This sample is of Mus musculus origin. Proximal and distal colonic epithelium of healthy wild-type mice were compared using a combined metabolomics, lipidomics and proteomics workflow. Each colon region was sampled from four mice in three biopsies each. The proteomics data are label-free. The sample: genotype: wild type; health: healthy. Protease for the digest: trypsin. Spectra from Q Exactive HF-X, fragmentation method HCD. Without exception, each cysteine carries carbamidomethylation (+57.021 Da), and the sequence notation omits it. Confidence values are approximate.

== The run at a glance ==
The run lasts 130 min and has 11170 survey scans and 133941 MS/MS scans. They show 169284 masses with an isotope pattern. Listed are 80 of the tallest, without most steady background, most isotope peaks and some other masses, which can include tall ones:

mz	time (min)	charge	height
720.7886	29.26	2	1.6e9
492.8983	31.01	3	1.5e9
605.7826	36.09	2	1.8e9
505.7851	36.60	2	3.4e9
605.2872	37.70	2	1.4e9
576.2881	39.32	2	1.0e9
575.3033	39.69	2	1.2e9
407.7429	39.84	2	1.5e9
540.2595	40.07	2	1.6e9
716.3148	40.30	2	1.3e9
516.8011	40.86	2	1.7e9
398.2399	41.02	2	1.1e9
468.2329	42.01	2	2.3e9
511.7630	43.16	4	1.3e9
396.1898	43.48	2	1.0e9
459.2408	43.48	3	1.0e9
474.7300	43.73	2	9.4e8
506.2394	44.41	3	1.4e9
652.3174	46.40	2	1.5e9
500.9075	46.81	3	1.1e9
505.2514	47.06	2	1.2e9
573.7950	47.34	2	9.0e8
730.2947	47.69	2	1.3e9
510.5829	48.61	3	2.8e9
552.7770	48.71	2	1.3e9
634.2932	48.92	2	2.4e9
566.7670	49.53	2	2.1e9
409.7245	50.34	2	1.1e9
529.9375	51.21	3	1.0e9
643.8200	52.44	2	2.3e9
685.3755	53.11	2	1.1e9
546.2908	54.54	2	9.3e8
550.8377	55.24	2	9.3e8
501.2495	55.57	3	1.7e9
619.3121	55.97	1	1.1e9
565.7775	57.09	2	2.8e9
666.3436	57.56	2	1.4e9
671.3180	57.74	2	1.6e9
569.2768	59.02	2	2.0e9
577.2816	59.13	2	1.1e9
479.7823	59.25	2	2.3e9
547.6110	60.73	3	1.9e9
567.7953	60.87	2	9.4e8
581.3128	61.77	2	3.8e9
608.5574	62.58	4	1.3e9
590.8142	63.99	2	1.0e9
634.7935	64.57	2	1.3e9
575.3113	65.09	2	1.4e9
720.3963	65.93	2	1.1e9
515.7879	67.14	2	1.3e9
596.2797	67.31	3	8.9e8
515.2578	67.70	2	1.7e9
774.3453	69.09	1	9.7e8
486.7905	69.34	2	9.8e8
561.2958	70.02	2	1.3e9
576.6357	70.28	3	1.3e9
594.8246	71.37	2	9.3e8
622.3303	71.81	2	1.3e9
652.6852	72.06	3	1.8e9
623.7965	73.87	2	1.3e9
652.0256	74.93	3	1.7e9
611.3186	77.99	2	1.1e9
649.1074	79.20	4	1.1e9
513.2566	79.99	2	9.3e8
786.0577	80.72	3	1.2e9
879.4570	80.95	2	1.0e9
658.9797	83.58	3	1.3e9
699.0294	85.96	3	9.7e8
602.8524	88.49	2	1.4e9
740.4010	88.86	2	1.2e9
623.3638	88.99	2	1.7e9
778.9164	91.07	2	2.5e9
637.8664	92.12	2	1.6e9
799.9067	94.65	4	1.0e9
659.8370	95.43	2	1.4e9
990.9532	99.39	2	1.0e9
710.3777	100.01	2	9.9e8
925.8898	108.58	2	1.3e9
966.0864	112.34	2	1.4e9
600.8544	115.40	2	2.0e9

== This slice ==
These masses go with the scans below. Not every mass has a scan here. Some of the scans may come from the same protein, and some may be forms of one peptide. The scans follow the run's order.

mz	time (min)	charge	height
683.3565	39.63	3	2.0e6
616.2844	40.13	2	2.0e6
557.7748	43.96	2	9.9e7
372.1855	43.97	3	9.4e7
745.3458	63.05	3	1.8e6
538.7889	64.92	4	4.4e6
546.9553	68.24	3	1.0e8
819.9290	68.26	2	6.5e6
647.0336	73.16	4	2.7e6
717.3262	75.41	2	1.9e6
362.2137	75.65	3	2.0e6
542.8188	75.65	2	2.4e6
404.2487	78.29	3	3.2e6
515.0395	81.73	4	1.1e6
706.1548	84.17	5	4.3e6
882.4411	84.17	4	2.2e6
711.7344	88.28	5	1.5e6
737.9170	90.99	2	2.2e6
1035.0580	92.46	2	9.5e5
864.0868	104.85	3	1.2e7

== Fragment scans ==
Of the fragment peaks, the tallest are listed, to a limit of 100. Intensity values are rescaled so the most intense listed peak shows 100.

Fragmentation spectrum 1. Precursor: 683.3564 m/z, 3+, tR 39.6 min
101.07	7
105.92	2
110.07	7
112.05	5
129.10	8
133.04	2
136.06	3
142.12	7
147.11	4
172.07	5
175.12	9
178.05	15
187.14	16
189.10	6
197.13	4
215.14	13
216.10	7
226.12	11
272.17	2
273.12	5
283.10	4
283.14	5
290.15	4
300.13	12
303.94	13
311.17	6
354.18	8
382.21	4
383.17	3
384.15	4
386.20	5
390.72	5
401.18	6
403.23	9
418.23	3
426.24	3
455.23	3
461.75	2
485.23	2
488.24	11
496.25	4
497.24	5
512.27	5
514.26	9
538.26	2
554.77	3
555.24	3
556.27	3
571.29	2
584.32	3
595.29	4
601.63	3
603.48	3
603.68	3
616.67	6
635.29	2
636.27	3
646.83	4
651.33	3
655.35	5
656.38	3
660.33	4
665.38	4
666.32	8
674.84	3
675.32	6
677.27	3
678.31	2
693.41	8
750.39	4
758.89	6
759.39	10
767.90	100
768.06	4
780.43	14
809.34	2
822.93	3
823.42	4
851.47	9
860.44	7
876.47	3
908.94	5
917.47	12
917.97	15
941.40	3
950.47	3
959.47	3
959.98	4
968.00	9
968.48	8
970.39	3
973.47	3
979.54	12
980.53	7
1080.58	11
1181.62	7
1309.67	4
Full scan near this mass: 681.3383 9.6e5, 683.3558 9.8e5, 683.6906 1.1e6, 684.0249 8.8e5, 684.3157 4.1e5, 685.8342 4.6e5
Shortlist:
- ITNGQPQQTTGAASGGYIKR - firm, 99%
From: Synaptosomal-associated protein 23 (Snap23, O09044)
Labelled peaks: y1 = 175.12, y6 = 693.41, y7 = 780.43, y7^2 = 390.72, y8 = 851.47, y8^2 = 426.24, y10 = 979.54, y11 = 1080.58, y12 = 1181.62, y13 = 1309.67, y13^2 = 655.35, y15^2 = 767.90, y17^2 = 860.44, y18^2 = 917.47, y19^2 = 968.00, b2 = 215.14, b4 = 386.20, b5 = 514.26, b9 = 968.48, y7-NH3^2 = 382.21, y13-NH3^2 = 646.83, y15-H2O^2 = 758.89, y15-NH3^2 = 759.39, y16-H2O^2 = 822.93, y16-NH3^2 = 823.42, y18-NH3^2 = 908.94, y19-NH3^2 = 959.47, b2-H2O = 197.13, b3-H2O = 311.17, b5-H2O = 496.25, b5-NH3 = 497.24, b9-H2O = 950.47, a2 = 187.14, internal-NG = 172.07, internal-TN = 216.10, internal-QP = 226.12, internal-TNG = 273.12, internal-GQP = 283.14, internal-NGQ = 300.13, internal-QPQ = 354.18, internal-TNGQ = 401.18, internal-PQQT = 455.23, imm(Q) = 101.07, y18^2 iso1 = 917.97, y19-NH3^2 iso1 = 959.98

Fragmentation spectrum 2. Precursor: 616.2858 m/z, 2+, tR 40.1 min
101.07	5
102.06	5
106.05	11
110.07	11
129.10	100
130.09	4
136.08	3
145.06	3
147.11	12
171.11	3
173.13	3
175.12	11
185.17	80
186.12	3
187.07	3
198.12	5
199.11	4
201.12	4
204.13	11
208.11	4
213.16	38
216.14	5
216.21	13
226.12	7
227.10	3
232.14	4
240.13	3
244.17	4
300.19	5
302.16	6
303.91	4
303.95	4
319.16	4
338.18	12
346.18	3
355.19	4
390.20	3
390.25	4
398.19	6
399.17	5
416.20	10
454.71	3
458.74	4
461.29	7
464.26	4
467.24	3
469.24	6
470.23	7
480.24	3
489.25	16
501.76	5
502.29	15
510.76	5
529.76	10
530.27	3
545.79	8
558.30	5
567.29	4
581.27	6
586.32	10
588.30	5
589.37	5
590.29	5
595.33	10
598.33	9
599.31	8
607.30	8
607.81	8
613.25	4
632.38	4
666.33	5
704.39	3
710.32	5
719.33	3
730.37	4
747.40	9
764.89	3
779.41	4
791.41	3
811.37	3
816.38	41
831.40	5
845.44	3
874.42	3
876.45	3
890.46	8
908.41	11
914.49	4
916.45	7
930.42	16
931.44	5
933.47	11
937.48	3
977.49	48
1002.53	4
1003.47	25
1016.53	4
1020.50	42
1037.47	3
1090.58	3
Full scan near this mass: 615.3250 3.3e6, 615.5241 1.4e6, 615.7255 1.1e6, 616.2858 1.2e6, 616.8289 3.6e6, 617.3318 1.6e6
Shortlist:
- (ac)-MKNPEEAADGK - good, 90%
From: Ribonuclease H2 subunit C (Rnaseh2c, Q9CQ18)
Labelled peaks: y1 = 147.11, y2 = 204.13, y3 = 319.16, y4 = 390.20, y6 = 590.29, y7 = 719.33, y8 = 816.38, y9 = 930.42, y10^2 = 529.76, b2 = 302.16, b3 = 416.20, y1-H2O = 129.10, y1-NH3 = 130.09, y2-H2O = 186.12, b3-H2O = 398.19, b3-NH3 = 399.17, imm(E) = 102.06

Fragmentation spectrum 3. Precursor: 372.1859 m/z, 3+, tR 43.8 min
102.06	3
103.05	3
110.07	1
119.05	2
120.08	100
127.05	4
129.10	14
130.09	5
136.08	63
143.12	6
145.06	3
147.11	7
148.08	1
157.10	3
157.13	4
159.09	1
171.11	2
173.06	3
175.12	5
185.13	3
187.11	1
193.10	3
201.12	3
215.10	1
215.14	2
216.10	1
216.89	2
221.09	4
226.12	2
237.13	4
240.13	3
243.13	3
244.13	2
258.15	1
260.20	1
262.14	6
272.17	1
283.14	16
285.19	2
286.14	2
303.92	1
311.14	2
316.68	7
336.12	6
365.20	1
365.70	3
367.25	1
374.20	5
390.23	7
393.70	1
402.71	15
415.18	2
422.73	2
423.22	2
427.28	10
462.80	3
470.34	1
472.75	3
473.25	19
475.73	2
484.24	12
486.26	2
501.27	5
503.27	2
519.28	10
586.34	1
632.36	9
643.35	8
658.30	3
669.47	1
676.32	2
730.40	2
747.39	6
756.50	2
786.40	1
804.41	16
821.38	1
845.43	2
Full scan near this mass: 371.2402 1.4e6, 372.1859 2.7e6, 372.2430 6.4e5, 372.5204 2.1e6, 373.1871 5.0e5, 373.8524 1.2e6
Shortlist:
- FYGDLEKDK - firm, 99%
From: Calreticulin (Calr, P14211)
Labelled peaks: y1 = 147.11, y2 = 262.14, y3 = 390.23, y4 = 519.28, y5 = 632.36, y5^2 = 316.68, y6 = 747.39, y6^2 = 374.20, y7 = 804.41, y7^2 = 402.71, y8^2 = 484.24, b2 = 311.14, y1-H2O = 129.10, y1-NH3 = 130.09, y2-H2O = 244.13, y3-NH3^2 = 187.11, y4-H2O = 501.27, y6-H2O^2 = 365.20, y7-H2O = 786.40, y7-H2O^2 = 393.70, y8-NH3^2 = 475.73, a2 = 283.14, internal-GD-CO = 145.06, internal-GD = 173.06, internal-YG-CO = 193.10, internal-LE-CO = 215.14, internal-YG = 221.09, internal-EK-H2O = 240.13, internal-LE = 243.13, internal-EK = 258.15, internal-GDL = 286.14, internal-YGD = 336.12, internal-GDLE = 415.18, internal-DLEK = 486.26, imm(E) = 102.06, imm(F) = 120.08, imm(Y) = 136.08

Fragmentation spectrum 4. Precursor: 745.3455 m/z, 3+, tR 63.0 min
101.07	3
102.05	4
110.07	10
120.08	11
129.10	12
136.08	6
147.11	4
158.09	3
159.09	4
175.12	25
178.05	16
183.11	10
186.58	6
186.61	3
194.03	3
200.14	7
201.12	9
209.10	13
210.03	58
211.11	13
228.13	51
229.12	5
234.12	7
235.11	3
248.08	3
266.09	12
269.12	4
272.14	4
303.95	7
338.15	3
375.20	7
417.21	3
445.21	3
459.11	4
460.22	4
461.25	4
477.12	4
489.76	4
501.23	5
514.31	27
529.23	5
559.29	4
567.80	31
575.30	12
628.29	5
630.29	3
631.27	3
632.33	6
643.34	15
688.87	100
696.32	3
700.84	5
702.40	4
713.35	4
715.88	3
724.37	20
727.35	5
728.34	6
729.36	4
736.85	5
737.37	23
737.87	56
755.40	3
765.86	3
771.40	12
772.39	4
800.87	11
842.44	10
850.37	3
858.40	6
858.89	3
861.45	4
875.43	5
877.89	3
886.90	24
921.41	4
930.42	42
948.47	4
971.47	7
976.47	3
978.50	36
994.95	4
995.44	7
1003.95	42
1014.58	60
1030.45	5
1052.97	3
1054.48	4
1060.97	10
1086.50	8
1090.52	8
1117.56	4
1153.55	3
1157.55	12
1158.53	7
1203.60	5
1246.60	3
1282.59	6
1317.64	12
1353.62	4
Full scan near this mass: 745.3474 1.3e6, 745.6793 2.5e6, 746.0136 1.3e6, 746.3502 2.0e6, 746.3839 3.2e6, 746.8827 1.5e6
Shortlist:
- LNFSGDAEDKADEAQEPLER - firm, 99%
From: Ribonuclease H2 subunit C (Rnaseh2c, Q9CQ18)
Labelled peaks: y1 = 175.12, y4 = 514.31, y5 = 643.34, y6 = 771.40, y7 = 842.44, y8 = 971.47, y9 = 1086.50, y10 = 1157.55, y12^2 = 700.84, y14^2 = 800.87, y15^2 = 858.40, y16^2 = 886.90, y17^2 = 930.42, y18^2 = 1003.95, y19^2 = 1060.97, b2 = 228.13, b3 = 375.20, b19^2 = 1030.45, y1-NH3 = 158.09, y16-H2O^2 = 877.89, y17-H2O^2 = 921.41, y18-H2O^2 = 994.95, y18-NH3^2 = 995.44, b2-NH3 = 211.11, b4-NH3 = 445.21, a2 = 200.14, imm(Q) = 101.07, imm(E) = 102.05, imm(F) = 120.08

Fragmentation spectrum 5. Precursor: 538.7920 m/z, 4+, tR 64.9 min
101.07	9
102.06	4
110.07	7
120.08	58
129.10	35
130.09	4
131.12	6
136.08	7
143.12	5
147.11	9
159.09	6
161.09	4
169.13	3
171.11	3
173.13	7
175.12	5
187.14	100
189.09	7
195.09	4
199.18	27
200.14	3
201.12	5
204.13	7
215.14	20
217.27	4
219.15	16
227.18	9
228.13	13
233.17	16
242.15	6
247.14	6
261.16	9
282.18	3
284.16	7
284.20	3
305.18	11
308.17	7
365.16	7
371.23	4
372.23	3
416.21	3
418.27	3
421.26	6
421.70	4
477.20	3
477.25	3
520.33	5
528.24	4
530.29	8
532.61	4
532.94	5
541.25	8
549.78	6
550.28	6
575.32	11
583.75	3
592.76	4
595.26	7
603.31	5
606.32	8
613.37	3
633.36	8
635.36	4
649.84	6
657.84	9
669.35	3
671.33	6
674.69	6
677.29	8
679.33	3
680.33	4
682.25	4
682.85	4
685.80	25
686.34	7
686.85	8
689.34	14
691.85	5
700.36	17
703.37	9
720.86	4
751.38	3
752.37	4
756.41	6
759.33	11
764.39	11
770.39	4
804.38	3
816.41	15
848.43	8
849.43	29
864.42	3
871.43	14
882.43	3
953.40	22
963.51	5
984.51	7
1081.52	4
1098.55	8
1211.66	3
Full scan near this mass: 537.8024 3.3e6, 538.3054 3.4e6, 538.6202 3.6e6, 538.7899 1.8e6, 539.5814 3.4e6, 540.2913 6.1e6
Shortlist:
- IQSGKVVVFIKPTCPYCR - good, 90%
From: Glutaredoxin-1 (Glrx, Q9QUH0)
Labelled peaks: y1 = 175.12, y4 = 595.26, y7 = 953.40, y7^2 = 477.20, y8^2 = 541.25, y10^2 = 671.33, y11^2 = 720.86, y12^2 = 770.39, b2 = 242.15, b6 = 613.37, imm(Q) = 101.07, imm(F) = 120.08, imm(Y) = 136.08
Likely interfering peptide: GHILVDEFQNTNVK (3+, m/z 538.62): y1 = 147.11, b2 = 195.09, b3 = 308.17, b4 = 421.26, b5 = 520.33, y5 = 575.32, b6 = 635.36, b7 = 764.39

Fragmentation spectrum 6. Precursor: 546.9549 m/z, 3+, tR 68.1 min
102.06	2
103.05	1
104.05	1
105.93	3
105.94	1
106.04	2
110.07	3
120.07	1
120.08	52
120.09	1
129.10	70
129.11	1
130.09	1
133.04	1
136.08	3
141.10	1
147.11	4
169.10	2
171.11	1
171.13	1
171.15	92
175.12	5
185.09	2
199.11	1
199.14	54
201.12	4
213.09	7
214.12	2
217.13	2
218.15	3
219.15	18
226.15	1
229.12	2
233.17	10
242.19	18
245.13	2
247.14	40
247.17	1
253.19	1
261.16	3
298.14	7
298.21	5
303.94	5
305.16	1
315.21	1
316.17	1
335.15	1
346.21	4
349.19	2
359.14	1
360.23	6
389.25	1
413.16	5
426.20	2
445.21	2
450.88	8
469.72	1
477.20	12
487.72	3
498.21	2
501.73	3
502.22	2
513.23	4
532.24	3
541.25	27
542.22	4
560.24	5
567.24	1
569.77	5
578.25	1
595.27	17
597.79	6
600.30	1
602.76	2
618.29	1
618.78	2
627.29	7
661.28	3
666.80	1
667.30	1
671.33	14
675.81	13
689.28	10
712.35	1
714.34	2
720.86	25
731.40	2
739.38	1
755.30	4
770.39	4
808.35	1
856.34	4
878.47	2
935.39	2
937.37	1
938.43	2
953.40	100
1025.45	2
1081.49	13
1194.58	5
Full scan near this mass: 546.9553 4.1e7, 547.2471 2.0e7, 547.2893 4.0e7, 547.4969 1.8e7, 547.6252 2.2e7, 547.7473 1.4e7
Compared with scan 5, this peptide measures about 513.30 Da lighter. Recurring here: that scan's y1, y4, y7, y7^2, y8^2, y10^2, y11^2 and y12^2.
Shortlist:
- VVVFIKPTCPYCR - firm, 99%
From: Glutaredoxin-1 (Glrx, Q9QUH0)
Labelled peaks: y1 = 175.12, y2 = 335.15, y3 = 498.21, y4 = 595.27, y4^2 = 298.14, y5 = 755.30, y6 = 856.34, y7 = 953.40, y7^2 = 477.20, y8 = 1081.49, y8^2 = 541.25, y9 = 1194.58, y9^2 = 597.79, y10^2 = 671.33, y11^2 = 720.86, y12^2 = 770.39, b2 = 199.14, b3 = 298.21, y7-H2O = 935.39, y8-H2O^2 = 532.24, y11-NH3^2 = 712.35, a2 = 171.15, internal-PT-CO = 171.11, internal-PT = 199.11, internal-VF-CO = 219.15, internal-KP = 226.15, internal-FI-CO = 233.17, internal-IK = 242.19, internal-VF = 247.14, internal-FI = 261.16, internal-VVF = 346.21, internal-PTC = 359.14, internal-VFI = 360.23, internal-FIK = 389.25, imm(F) = 120.08, imm(C(cam)) = 133.04, imm(Y) = 136.08
Likely interfering peptide: FPAEDEFPDLSSHNNHMAK (4+, m/z 547.25): y1 = 147.11, y2 = 218.15, b2 = 245.13, b3 = 316.17, y3 = 349.19, b4 = 445.21, b5 = 560.24, b6 = 689.28, y6 = 714.34, y8 = 938.43, y9 = 1025.45

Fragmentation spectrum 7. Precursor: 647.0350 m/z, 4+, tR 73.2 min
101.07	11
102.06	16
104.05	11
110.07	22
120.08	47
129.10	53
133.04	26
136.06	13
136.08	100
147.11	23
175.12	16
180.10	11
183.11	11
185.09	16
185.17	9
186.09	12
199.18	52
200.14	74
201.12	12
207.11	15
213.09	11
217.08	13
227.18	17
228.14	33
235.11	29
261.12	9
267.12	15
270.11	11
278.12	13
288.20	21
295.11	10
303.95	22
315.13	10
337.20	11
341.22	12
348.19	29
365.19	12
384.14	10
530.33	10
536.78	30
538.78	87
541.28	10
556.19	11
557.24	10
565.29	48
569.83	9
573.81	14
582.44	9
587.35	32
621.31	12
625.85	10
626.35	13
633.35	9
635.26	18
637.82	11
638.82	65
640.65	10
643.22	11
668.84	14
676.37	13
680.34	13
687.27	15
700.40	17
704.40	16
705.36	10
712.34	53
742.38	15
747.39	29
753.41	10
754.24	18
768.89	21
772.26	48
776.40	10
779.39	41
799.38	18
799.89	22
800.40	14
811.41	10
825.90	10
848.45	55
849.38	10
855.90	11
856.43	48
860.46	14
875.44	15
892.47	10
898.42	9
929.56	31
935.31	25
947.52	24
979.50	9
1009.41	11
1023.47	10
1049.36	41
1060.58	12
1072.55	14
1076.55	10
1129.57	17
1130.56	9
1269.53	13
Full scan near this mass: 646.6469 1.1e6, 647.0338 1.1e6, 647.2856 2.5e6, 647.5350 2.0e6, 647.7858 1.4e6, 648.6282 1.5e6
Shortlist:
- DMHGDSEYNIM(ox)FGPDICGPGTKK - firm, 99%
From: Calreticulin (Calr, P14211)
Labelled peaks: y1 = 147.11, y5 = 530.33, y6 = 587.35, y7 = 747.39, y8 = 860.46, y10 = 1072.55, y10^2 = 536.78, y11 = 1129.57, y11^2 = 565.29, y12^2 = 638.82, y13^2 = 712.34, y14^2 = 768.89, y15^2 = 825.90, b3 = 384.14, b5 = 556.19, b6 = 643.22, b7 = 772.26, b8 = 935.31, b9 = 1049.36, y1-H2O = 129.10, y7-H2O^2 = 365.19, y13-CH4SO^2 = 680.34, y16-H2O^2 = 898.42, b7-H2O = 754.24, internal-GPD = 270.11, imm(E) = 102.06, imm(M) = 104.05, imm(H) = 110.07, imm(F) = 120.08, imm(C(cam)) = 133.04, imm(Y) = 136.08

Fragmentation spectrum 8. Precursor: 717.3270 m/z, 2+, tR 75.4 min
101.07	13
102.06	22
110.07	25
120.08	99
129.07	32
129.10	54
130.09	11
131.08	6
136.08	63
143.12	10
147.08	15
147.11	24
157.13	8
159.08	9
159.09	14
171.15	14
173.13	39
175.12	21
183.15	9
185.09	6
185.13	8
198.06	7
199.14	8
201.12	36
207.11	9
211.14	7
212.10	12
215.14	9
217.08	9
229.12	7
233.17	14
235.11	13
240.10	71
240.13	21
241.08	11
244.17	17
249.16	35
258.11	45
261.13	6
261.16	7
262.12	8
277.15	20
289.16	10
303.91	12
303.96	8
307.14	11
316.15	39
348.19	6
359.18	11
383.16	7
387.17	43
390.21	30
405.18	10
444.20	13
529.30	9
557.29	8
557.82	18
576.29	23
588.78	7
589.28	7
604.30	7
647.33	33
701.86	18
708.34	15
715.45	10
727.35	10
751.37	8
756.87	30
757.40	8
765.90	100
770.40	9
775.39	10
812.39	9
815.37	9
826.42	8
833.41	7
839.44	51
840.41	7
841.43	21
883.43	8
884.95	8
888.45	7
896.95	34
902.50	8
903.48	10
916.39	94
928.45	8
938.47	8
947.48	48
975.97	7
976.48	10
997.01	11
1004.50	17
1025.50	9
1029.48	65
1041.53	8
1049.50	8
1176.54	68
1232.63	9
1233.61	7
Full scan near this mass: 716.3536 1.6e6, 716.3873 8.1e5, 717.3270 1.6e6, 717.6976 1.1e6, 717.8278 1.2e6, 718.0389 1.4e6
Shortlist:
- EQFLDGD(-h2o)AWTNR - tentative, 45%
- EQFLD(-h2o)GDAWTNR - tentative, 45%
These differ only in where the modification sits.
From: Calreticulin (Calr, P14211)
Labelled peaks for the leading candidate: y1 = 175.12, y2 = 289.16, y3 = 390.21, y4 = 576.29, y5 = 647.33, y8 = 916.39, y9 = 1029.48, y10 = 1176.54, y10^2 = 588.78, b2 = 258.11, b3 = 405.18, b2-H2O = 240.10, b2-NH3 = 241.08, b3-H2O = 387.17, a1 = 102.06, internal-AWT = 359.18, internal-LDGD(-h2o) = 383.16, imm(Q) = 101.07, imm(F) = 120.08, imm(W) = 159.09, y10^2 iso1 = 589.28

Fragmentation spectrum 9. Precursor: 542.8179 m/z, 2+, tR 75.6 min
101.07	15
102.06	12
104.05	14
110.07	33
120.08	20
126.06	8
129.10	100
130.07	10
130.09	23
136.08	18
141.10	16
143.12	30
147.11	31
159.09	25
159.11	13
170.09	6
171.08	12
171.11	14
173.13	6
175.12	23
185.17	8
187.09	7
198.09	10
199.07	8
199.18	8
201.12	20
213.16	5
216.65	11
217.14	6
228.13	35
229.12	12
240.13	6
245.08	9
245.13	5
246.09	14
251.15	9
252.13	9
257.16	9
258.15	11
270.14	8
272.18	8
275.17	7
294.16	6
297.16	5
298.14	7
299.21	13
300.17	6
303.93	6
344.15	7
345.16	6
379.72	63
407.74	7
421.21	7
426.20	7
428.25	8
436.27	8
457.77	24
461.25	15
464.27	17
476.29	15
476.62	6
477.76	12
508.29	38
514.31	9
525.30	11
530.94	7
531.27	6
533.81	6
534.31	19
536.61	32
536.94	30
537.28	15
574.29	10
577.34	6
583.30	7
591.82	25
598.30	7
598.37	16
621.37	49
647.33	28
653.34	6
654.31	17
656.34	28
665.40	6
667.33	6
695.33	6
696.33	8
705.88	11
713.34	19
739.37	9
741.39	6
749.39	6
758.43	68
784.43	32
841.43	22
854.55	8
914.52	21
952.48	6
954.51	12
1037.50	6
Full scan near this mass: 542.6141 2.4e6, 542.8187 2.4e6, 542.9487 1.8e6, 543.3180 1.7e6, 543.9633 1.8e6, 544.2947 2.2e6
Shortlist:
- GLGVHLSFVR - firm, 99%
From: ADP-ribosylation factor GTPase-activating protein 1 (Arfgap1, Q9EPJ9)
Labelled peaks: y1 = 175.12, y4 = 508.29, y5 = 621.37, y6 = 758.43, y6^2 = 379.72, y8 = 914.52, y8^2 = 457.77, y9^2 = 514.31, b2 = 171.11, b3 = 228.13, b6 = 577.34, y2-NH3 = 257.16, a2 = 143.12, prec-H2O^2 = 533.81, prec-NH3^2 = 534.31, internal-GVH = 294.16, imm(H) = 110.07, imm(F) = 120.08

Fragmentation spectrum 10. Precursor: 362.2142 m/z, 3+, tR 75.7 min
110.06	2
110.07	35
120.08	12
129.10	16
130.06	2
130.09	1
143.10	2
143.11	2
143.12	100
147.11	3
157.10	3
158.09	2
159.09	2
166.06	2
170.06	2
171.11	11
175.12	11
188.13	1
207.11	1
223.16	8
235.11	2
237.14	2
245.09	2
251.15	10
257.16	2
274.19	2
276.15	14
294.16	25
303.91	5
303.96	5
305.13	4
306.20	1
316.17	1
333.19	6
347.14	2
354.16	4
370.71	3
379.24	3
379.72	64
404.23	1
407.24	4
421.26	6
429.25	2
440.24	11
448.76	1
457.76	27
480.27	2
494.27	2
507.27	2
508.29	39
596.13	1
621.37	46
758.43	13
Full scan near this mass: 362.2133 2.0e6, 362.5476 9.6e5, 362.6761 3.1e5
Same neutral mass as scan 9, at another charge and at about the same time. Recurring here: scan 9's b2, y1, y4, y5, y6, y6^2 and y8^2.
Shortlist:
- GLGVHLSFVR - firm, 99%
From: ADP-ribosylation factor GTPase-activating protein 1 (Arfgap1, Q9EPJ9)
Labelled peaks: y1 = 175.12, y2 = 274.19, y3 = 421.26, y4 = 508.29, y5 = 621.37, y6 = 758.43, y6^2 = 379.72, y7^2 = 429.25, y8^2 = 457.76, b2 = 171.11, y1-NH3 = 158.09, y2-NH3 = 257.16, y3-NH3 = 404.23, y6-H2O^2 = 370.71, y8-H2O^2 = 448.76, a2 = 143.12, internal-GV-CO = 129.10, internal-GV = 157.10, internal-SF-CO = 207.11, internal-HL-CO = 223.16, internal-SF = 235.11, internal-VH = 237.14, internal-HL = 251.15, internal-GVH = 294.16, internal-LGVH = 407.24, imm(H) = 110.07, imm(F) = 120.08

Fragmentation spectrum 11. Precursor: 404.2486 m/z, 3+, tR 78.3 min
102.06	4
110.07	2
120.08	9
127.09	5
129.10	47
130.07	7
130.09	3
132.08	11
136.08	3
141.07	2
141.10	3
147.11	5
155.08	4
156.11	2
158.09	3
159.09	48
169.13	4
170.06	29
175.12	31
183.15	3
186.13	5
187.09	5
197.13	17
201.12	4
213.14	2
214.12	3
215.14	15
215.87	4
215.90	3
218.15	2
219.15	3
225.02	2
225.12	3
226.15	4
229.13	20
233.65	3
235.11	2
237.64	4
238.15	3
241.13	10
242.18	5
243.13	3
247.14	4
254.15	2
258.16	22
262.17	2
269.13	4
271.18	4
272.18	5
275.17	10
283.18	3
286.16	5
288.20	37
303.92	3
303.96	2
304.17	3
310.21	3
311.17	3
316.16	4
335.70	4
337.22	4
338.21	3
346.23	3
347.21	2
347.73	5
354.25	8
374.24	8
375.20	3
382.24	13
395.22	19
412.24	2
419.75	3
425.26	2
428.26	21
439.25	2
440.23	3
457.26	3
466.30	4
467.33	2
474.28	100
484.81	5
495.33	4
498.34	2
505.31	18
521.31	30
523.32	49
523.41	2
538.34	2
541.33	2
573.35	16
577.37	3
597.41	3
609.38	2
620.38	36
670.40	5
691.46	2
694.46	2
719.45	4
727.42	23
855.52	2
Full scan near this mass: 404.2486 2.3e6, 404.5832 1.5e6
Shortlist:
- ELIKGPVWLR - firm, 99%
From: Large ribosomal subunit protein mL51 (Mrpl51, Q9CPY1)
Labelled peaks: y1 = 175.12, y2 = 288.20, y3 = 474.28, y3^2 = 237.64, y4 = 573.35, y5 = 670.40, y5^2 = 335.70, y6 = 727.42, y7 = 855.52, y7^2 = 428.26, y8^2 = 484.81, b2 = 243.13, b5 = 541.33, y1-NH3 = 158.09, y3-NH3 = 457.26, y3-NH3^2 = 229.13, y7-NH3^2 = 419.75, b2-H2O = 225.12, b3-H2O = 338.21, b4-H2O = 466.30, b4-H2O^2 = 233.65, b5-H2O = 523.32, b5-H2O^2 = 262.17, b6-H2O = 620.38, b7-H2O = 719.45, a1 = 102.06, a2 = 215.14, internal-GP-CO = 127.09, internal-GP = 155.08, internal-PV-CO = 169.13, internal-PV = 197.13, internal-IK = 242.18, internal-GPV = 254.15, internal-VW-CO = 258.16, internal-KGP = 283.18, internal-VW = 286.16, internal-KGPV = 382.24, internal-GPVW = 440.23, imm(W) = 159.09

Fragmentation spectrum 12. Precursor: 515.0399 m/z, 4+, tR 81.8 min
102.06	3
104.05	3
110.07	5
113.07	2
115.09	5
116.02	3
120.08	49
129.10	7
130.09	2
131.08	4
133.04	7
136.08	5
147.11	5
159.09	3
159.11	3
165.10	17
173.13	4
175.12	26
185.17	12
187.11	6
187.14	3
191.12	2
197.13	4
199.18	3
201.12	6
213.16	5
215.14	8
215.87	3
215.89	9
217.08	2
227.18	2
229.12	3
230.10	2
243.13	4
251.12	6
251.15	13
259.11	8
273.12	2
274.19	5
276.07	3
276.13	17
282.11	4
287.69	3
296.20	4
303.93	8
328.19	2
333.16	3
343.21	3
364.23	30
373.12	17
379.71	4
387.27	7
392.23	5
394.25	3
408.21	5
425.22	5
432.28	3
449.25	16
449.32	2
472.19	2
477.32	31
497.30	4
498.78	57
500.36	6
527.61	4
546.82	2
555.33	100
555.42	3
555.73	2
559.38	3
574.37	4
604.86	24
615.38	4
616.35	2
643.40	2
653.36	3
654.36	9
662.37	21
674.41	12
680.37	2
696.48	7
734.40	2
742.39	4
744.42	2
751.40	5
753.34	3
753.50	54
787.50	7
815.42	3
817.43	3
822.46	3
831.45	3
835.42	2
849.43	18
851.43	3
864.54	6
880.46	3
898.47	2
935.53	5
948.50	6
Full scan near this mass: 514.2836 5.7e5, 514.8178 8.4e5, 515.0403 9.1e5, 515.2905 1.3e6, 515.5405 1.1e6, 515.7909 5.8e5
Shortlist:
- LHLLPCDVLVSRPAPVDR - firm, 99%
From: Ribonuclease H2 subunit C (Rnaseh2c, Q9CQ18)
Labelled peaks: y1 = 175.12, y6 = 654.36, y8^2 = 449.25, y9^2 = 498.78, y10^2 = 555.33, y11^2 = 604.86, y12^2 = 662.37, y13^2 = 742.39, y14^3 = 527.61, b2 = 251.15, b3 = 364.23, b4 = 477.32, b5 = 574.37, b5^2 = 287.69, b6 = 734.40, b7 = 849.43, b7^2 = 425.22, b8 = 948.50, y2-NH3 = 273.12, y8-NH3 = 880.46, y12-H2O^2 = 653.36, internal-VS-CO = 159.11, internal-VL-CO = 185.17, internal-VS = 187.11, internal-PV = 197.13, internal-LL-CO = 199.18, internal-VL = 213.16, internal-LL = 227.18, internal-CD = 276.07, internal-DVL = 328.19, internal-VSR = 343.21, internal-PCD = 373.12, internal-PCDV = 472.19, imm(H) = 110.07, imm(C(cam)) = 133.04
Likely interfering peptide: FQGPVLLVR (2+, m/z 514.82): y2 = 274.19, b2 = 276.13, b3 = 333.16, y3 = 387.27, y4 = 500.36, y6 = 696.48, y7 = 753.50

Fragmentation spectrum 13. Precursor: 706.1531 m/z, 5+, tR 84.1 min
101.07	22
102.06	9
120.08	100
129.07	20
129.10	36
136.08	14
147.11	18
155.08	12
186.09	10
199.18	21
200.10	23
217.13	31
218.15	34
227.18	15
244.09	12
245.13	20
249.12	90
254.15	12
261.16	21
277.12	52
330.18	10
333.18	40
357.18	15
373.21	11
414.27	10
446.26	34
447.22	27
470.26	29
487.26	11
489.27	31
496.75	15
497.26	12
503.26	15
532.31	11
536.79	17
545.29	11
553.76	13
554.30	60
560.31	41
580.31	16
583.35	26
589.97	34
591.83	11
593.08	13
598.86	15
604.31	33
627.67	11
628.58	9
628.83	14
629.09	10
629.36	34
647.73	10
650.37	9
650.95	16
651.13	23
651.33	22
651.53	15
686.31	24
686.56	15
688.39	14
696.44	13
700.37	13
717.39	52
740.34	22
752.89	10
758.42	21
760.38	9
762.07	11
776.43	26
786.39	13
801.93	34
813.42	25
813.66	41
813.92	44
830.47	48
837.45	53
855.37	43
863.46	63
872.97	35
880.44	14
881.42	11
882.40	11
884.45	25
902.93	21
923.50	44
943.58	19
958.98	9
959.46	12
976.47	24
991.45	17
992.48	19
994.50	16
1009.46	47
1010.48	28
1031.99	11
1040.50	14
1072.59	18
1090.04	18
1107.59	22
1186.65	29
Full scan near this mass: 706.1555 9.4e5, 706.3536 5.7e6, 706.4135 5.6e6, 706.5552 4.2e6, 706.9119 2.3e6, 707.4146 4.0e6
Shortlist:
- FEPFSNKGQTLVVQFTVKHEQNIDCGGGYVK - good, 90%
From: Calreticulin (Calr, P14211)
Labelled peaks: y1 = 147.11, y6 = 580.31, y7 = 740.34, y8 = 855.37, y16^2 = 902.93, y17^2 = 976.47, y18^2 = 1040.50, y19^2 = 1090.04, b2 = 277.12, y1-H2O = 129.10, y18-NH3^2 = 1031.99, a2 = 249.12, imm(Q) = 101.07, imm(E) = 102.06, imm(F) = 120.08, imm(Y) = 136.08

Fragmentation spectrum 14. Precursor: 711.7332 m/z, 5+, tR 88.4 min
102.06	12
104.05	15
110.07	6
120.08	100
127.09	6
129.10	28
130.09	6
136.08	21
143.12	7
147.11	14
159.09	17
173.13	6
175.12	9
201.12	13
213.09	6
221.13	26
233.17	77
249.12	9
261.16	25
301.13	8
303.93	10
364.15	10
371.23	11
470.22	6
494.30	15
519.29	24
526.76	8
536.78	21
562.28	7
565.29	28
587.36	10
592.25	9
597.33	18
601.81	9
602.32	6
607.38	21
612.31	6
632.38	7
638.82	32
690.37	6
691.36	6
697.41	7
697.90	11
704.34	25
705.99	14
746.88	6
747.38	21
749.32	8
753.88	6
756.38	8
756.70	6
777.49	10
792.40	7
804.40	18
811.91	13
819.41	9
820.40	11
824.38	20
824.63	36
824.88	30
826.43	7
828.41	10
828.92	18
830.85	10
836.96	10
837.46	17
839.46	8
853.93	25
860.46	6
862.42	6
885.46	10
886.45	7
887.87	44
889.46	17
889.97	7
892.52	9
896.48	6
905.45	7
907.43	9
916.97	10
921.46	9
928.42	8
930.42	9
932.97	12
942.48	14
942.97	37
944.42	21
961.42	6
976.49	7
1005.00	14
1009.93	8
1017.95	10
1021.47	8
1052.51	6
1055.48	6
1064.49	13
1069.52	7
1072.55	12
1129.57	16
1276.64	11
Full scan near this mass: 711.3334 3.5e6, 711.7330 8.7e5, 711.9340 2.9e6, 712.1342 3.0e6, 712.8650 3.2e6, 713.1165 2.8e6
Relative to scan 7, this peptide measures about 969.52 Da heavier. Shared peaks include scan 7's y6, y7, y8, y10, y10^2, y11, y11^2 and y12^2.
Shortlist:
- LFPSGLDQKDMHGDSEYNIMFGPDICGPGTKK - good, 90%
From: Calreticulin (Calr, P14211)
Labelled peaks: y1 = 147.11, y6 = 587.36, y7 = 747.38, y8 = 860.46, y10 = 1072.55, y10^2 = 536.78, y11 = 1129.57, y11^2 = 565.29, y12 = 1276.64, y12^2 = 638.82, y13^2 = 704.34, b2 = 261.16, b18^2 = 1017.95, y1-H2O = 129.10, y1-NH3 = 130.09, a2 = 233.17, internal-PSGLD = 470.22, imm(E) = 102.06, imm(M) = 104.05, imm(H) = 110.07, imm(F) = 120.08, imm(Y) = 136.08

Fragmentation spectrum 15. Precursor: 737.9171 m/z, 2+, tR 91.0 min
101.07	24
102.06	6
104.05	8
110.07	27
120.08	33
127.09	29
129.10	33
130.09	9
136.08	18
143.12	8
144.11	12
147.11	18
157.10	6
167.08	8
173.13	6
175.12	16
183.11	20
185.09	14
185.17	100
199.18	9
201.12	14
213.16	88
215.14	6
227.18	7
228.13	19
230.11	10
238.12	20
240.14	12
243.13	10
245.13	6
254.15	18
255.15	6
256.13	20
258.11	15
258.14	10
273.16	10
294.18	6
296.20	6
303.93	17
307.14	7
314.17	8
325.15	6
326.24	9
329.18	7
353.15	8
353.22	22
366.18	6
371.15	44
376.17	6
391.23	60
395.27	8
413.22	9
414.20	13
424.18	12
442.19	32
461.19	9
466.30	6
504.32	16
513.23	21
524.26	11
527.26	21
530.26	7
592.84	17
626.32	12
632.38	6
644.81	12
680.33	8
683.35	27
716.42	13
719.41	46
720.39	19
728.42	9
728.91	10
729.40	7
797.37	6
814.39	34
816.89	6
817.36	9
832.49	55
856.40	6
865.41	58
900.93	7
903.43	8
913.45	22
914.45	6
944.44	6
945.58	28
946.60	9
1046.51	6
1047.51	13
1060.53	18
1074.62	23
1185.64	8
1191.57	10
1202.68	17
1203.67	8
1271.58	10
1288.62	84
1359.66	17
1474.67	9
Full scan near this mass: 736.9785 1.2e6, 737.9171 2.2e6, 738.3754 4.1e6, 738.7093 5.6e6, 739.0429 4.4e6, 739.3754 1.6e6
Shortlist:
- K(carb)TQEILSQLPFK - good, 85%
From: Glutaredoxin-1 (Glrx, Q9QUH0)
Labelled peaks: y1 = 147.11, y2 = 294.18, y3 = 391.23, y4 = 504.32, y5 = 632.38, y6 = 719.41, y7 = 832.49, y8 = 945.58, y9 = 1074.62, y10 = 1202.68, b2 = 273.16, b4 = 530.26, y1-H2O = 129.10, y1-NH3 = 130.09, y10-NH3 = 1185.64, y10-H2O^2 = 592.84, b2-H2O = 255.15, b2-NH3 = 256.13, b4-NH3 = 513.23, b5-NH3 = 626.32, a1 = 144.11, prec-H2O^2 = 728.91, prec-NH3^2 = 729.40, internal-LSQ = 329.18, imm(Q) = 101.07, imm(E) = 102.06, imm(F) = 120.08

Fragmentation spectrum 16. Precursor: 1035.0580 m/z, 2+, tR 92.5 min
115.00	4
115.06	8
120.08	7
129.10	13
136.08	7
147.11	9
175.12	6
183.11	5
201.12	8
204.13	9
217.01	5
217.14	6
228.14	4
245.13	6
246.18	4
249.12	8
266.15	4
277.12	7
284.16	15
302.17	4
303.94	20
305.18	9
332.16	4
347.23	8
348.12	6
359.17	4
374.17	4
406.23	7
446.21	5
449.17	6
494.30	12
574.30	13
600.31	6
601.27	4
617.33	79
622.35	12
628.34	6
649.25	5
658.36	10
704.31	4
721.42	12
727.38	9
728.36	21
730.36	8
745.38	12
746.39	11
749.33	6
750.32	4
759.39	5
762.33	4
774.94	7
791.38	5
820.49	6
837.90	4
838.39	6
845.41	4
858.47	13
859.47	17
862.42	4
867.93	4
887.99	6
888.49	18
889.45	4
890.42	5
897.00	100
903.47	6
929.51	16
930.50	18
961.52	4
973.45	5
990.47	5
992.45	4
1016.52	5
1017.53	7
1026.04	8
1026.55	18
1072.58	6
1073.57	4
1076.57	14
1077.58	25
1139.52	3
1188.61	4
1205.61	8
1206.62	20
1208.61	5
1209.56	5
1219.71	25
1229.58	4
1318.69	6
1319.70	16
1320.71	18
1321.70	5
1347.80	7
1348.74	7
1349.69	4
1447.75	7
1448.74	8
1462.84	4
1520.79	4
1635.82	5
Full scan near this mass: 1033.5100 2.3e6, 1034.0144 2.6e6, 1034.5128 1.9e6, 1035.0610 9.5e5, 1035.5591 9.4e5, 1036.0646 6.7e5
Shortlist:
- FEPFSNKGQTLVVQFTVK - firm, 99%
From: Calreticulin (Calr, P14211)
Labelled peaks: y1 = 147.11, y2 = 246.18, y3 = 347.23, y4 = 494.30, y5 = 622.35, y6 = 721.42, y7 = 820.49, y11 = 1219.71, y12 = 1347.80, y14^2 = 774.94, y16^2 = 897.00, y17^2 = 961.52, b2 = 277.12, b3 = 374.17, b13 = 1447.75, y1-H2O = 129.10, y16-H2O^2 = 887.99, y16-NH3^2 = 888.49, b6-H2O = 704.31, b16-H2O^2 = 903.47, a2 = 249.12, prec-NH3^2 = 1026.55, internal-PFS = 332.16, internal-PFSN = 446.21, internal-PFSNK = 574.30, imm(F) = 120.08
Likely interfering peptide: VTTMDAELEFAIQPNTTGK (2+, m/z 1033.51): b2 = 201.12, y2 = 204.13, b3 = 302.17, y3 = 305.18, y4 = 406.23, y6 = 617.33, y7 = 745.38, y8 = 858.47, y9 = 929.51, y10 = 1076.57, y11 = 1205.61

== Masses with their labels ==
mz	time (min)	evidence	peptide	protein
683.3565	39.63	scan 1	ITNGQPQQTTGAASGGYIKR	Snap23
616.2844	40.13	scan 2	(ac)-MKNPEEAADGK	Rnaseh2c
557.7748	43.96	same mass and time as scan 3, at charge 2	FYGDLEKDK	Calr
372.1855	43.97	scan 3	FYGDLEKDK	Calr
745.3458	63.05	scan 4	LNFSGDAEDKADEAQEPLER	Rnaseh2c
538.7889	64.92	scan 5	IQSGKVVVFIKPTCPYCR	Glrx
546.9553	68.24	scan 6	VVVFIKPTCPYCR	Glrx
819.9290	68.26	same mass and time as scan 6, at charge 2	VVVFIKPTCPYCR	Glrx
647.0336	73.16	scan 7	DMHGDSEYNIM(ox)FGPDICGPGTKK	Calr
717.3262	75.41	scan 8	EQFLDGD(-h2o)AWTNR (site uncertain)	Calr
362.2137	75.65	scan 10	GLGVHLSFVR	Arfgap1
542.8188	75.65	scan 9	GLGVHLSFVR	Arfgap1
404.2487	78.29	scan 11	ELIKGPVWLR	Mrpl51
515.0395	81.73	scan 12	LHLLPCDVLVSRPAPVDR	Rnaseh2c
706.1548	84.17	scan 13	FEPFSNKGQTLVVQFTVKHEQNIDCGGGYVK	Calr
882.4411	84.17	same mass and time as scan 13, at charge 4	FEPFSNKGQTLVVQFTVKHEQNIDCGGGYVK	Calr
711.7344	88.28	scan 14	LFPSGLDQKDMHGDSEYNIMFGPDICGPGTKK	Calr
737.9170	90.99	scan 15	K(carb)TQEILSQLPFK	Glrx
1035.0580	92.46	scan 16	FEPFSNKGQTLVVQFTVK	Calr
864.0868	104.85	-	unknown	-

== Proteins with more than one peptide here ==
- Scans 2, 4 and 12: 3 peptides of Ribonuclease H2 subunit C (Rnaseh2c, Q9CQ18). These scans cover residues 1-11, 29-46 and 97-116 of its 166 residues.
- Scans 3, 7, 8, 13, 14 and 16: 6 peptides of Calreticulin (Calr, P14211). These scans cover residues 25-36, 56-64 and 81-143 of its 416 residues.
- Scans 5, 6 and 15: 3 peptides of Glutaredoxin-1 (Glrx, Q9QUH0). These scans cover residues 10-39 of its 107 residues.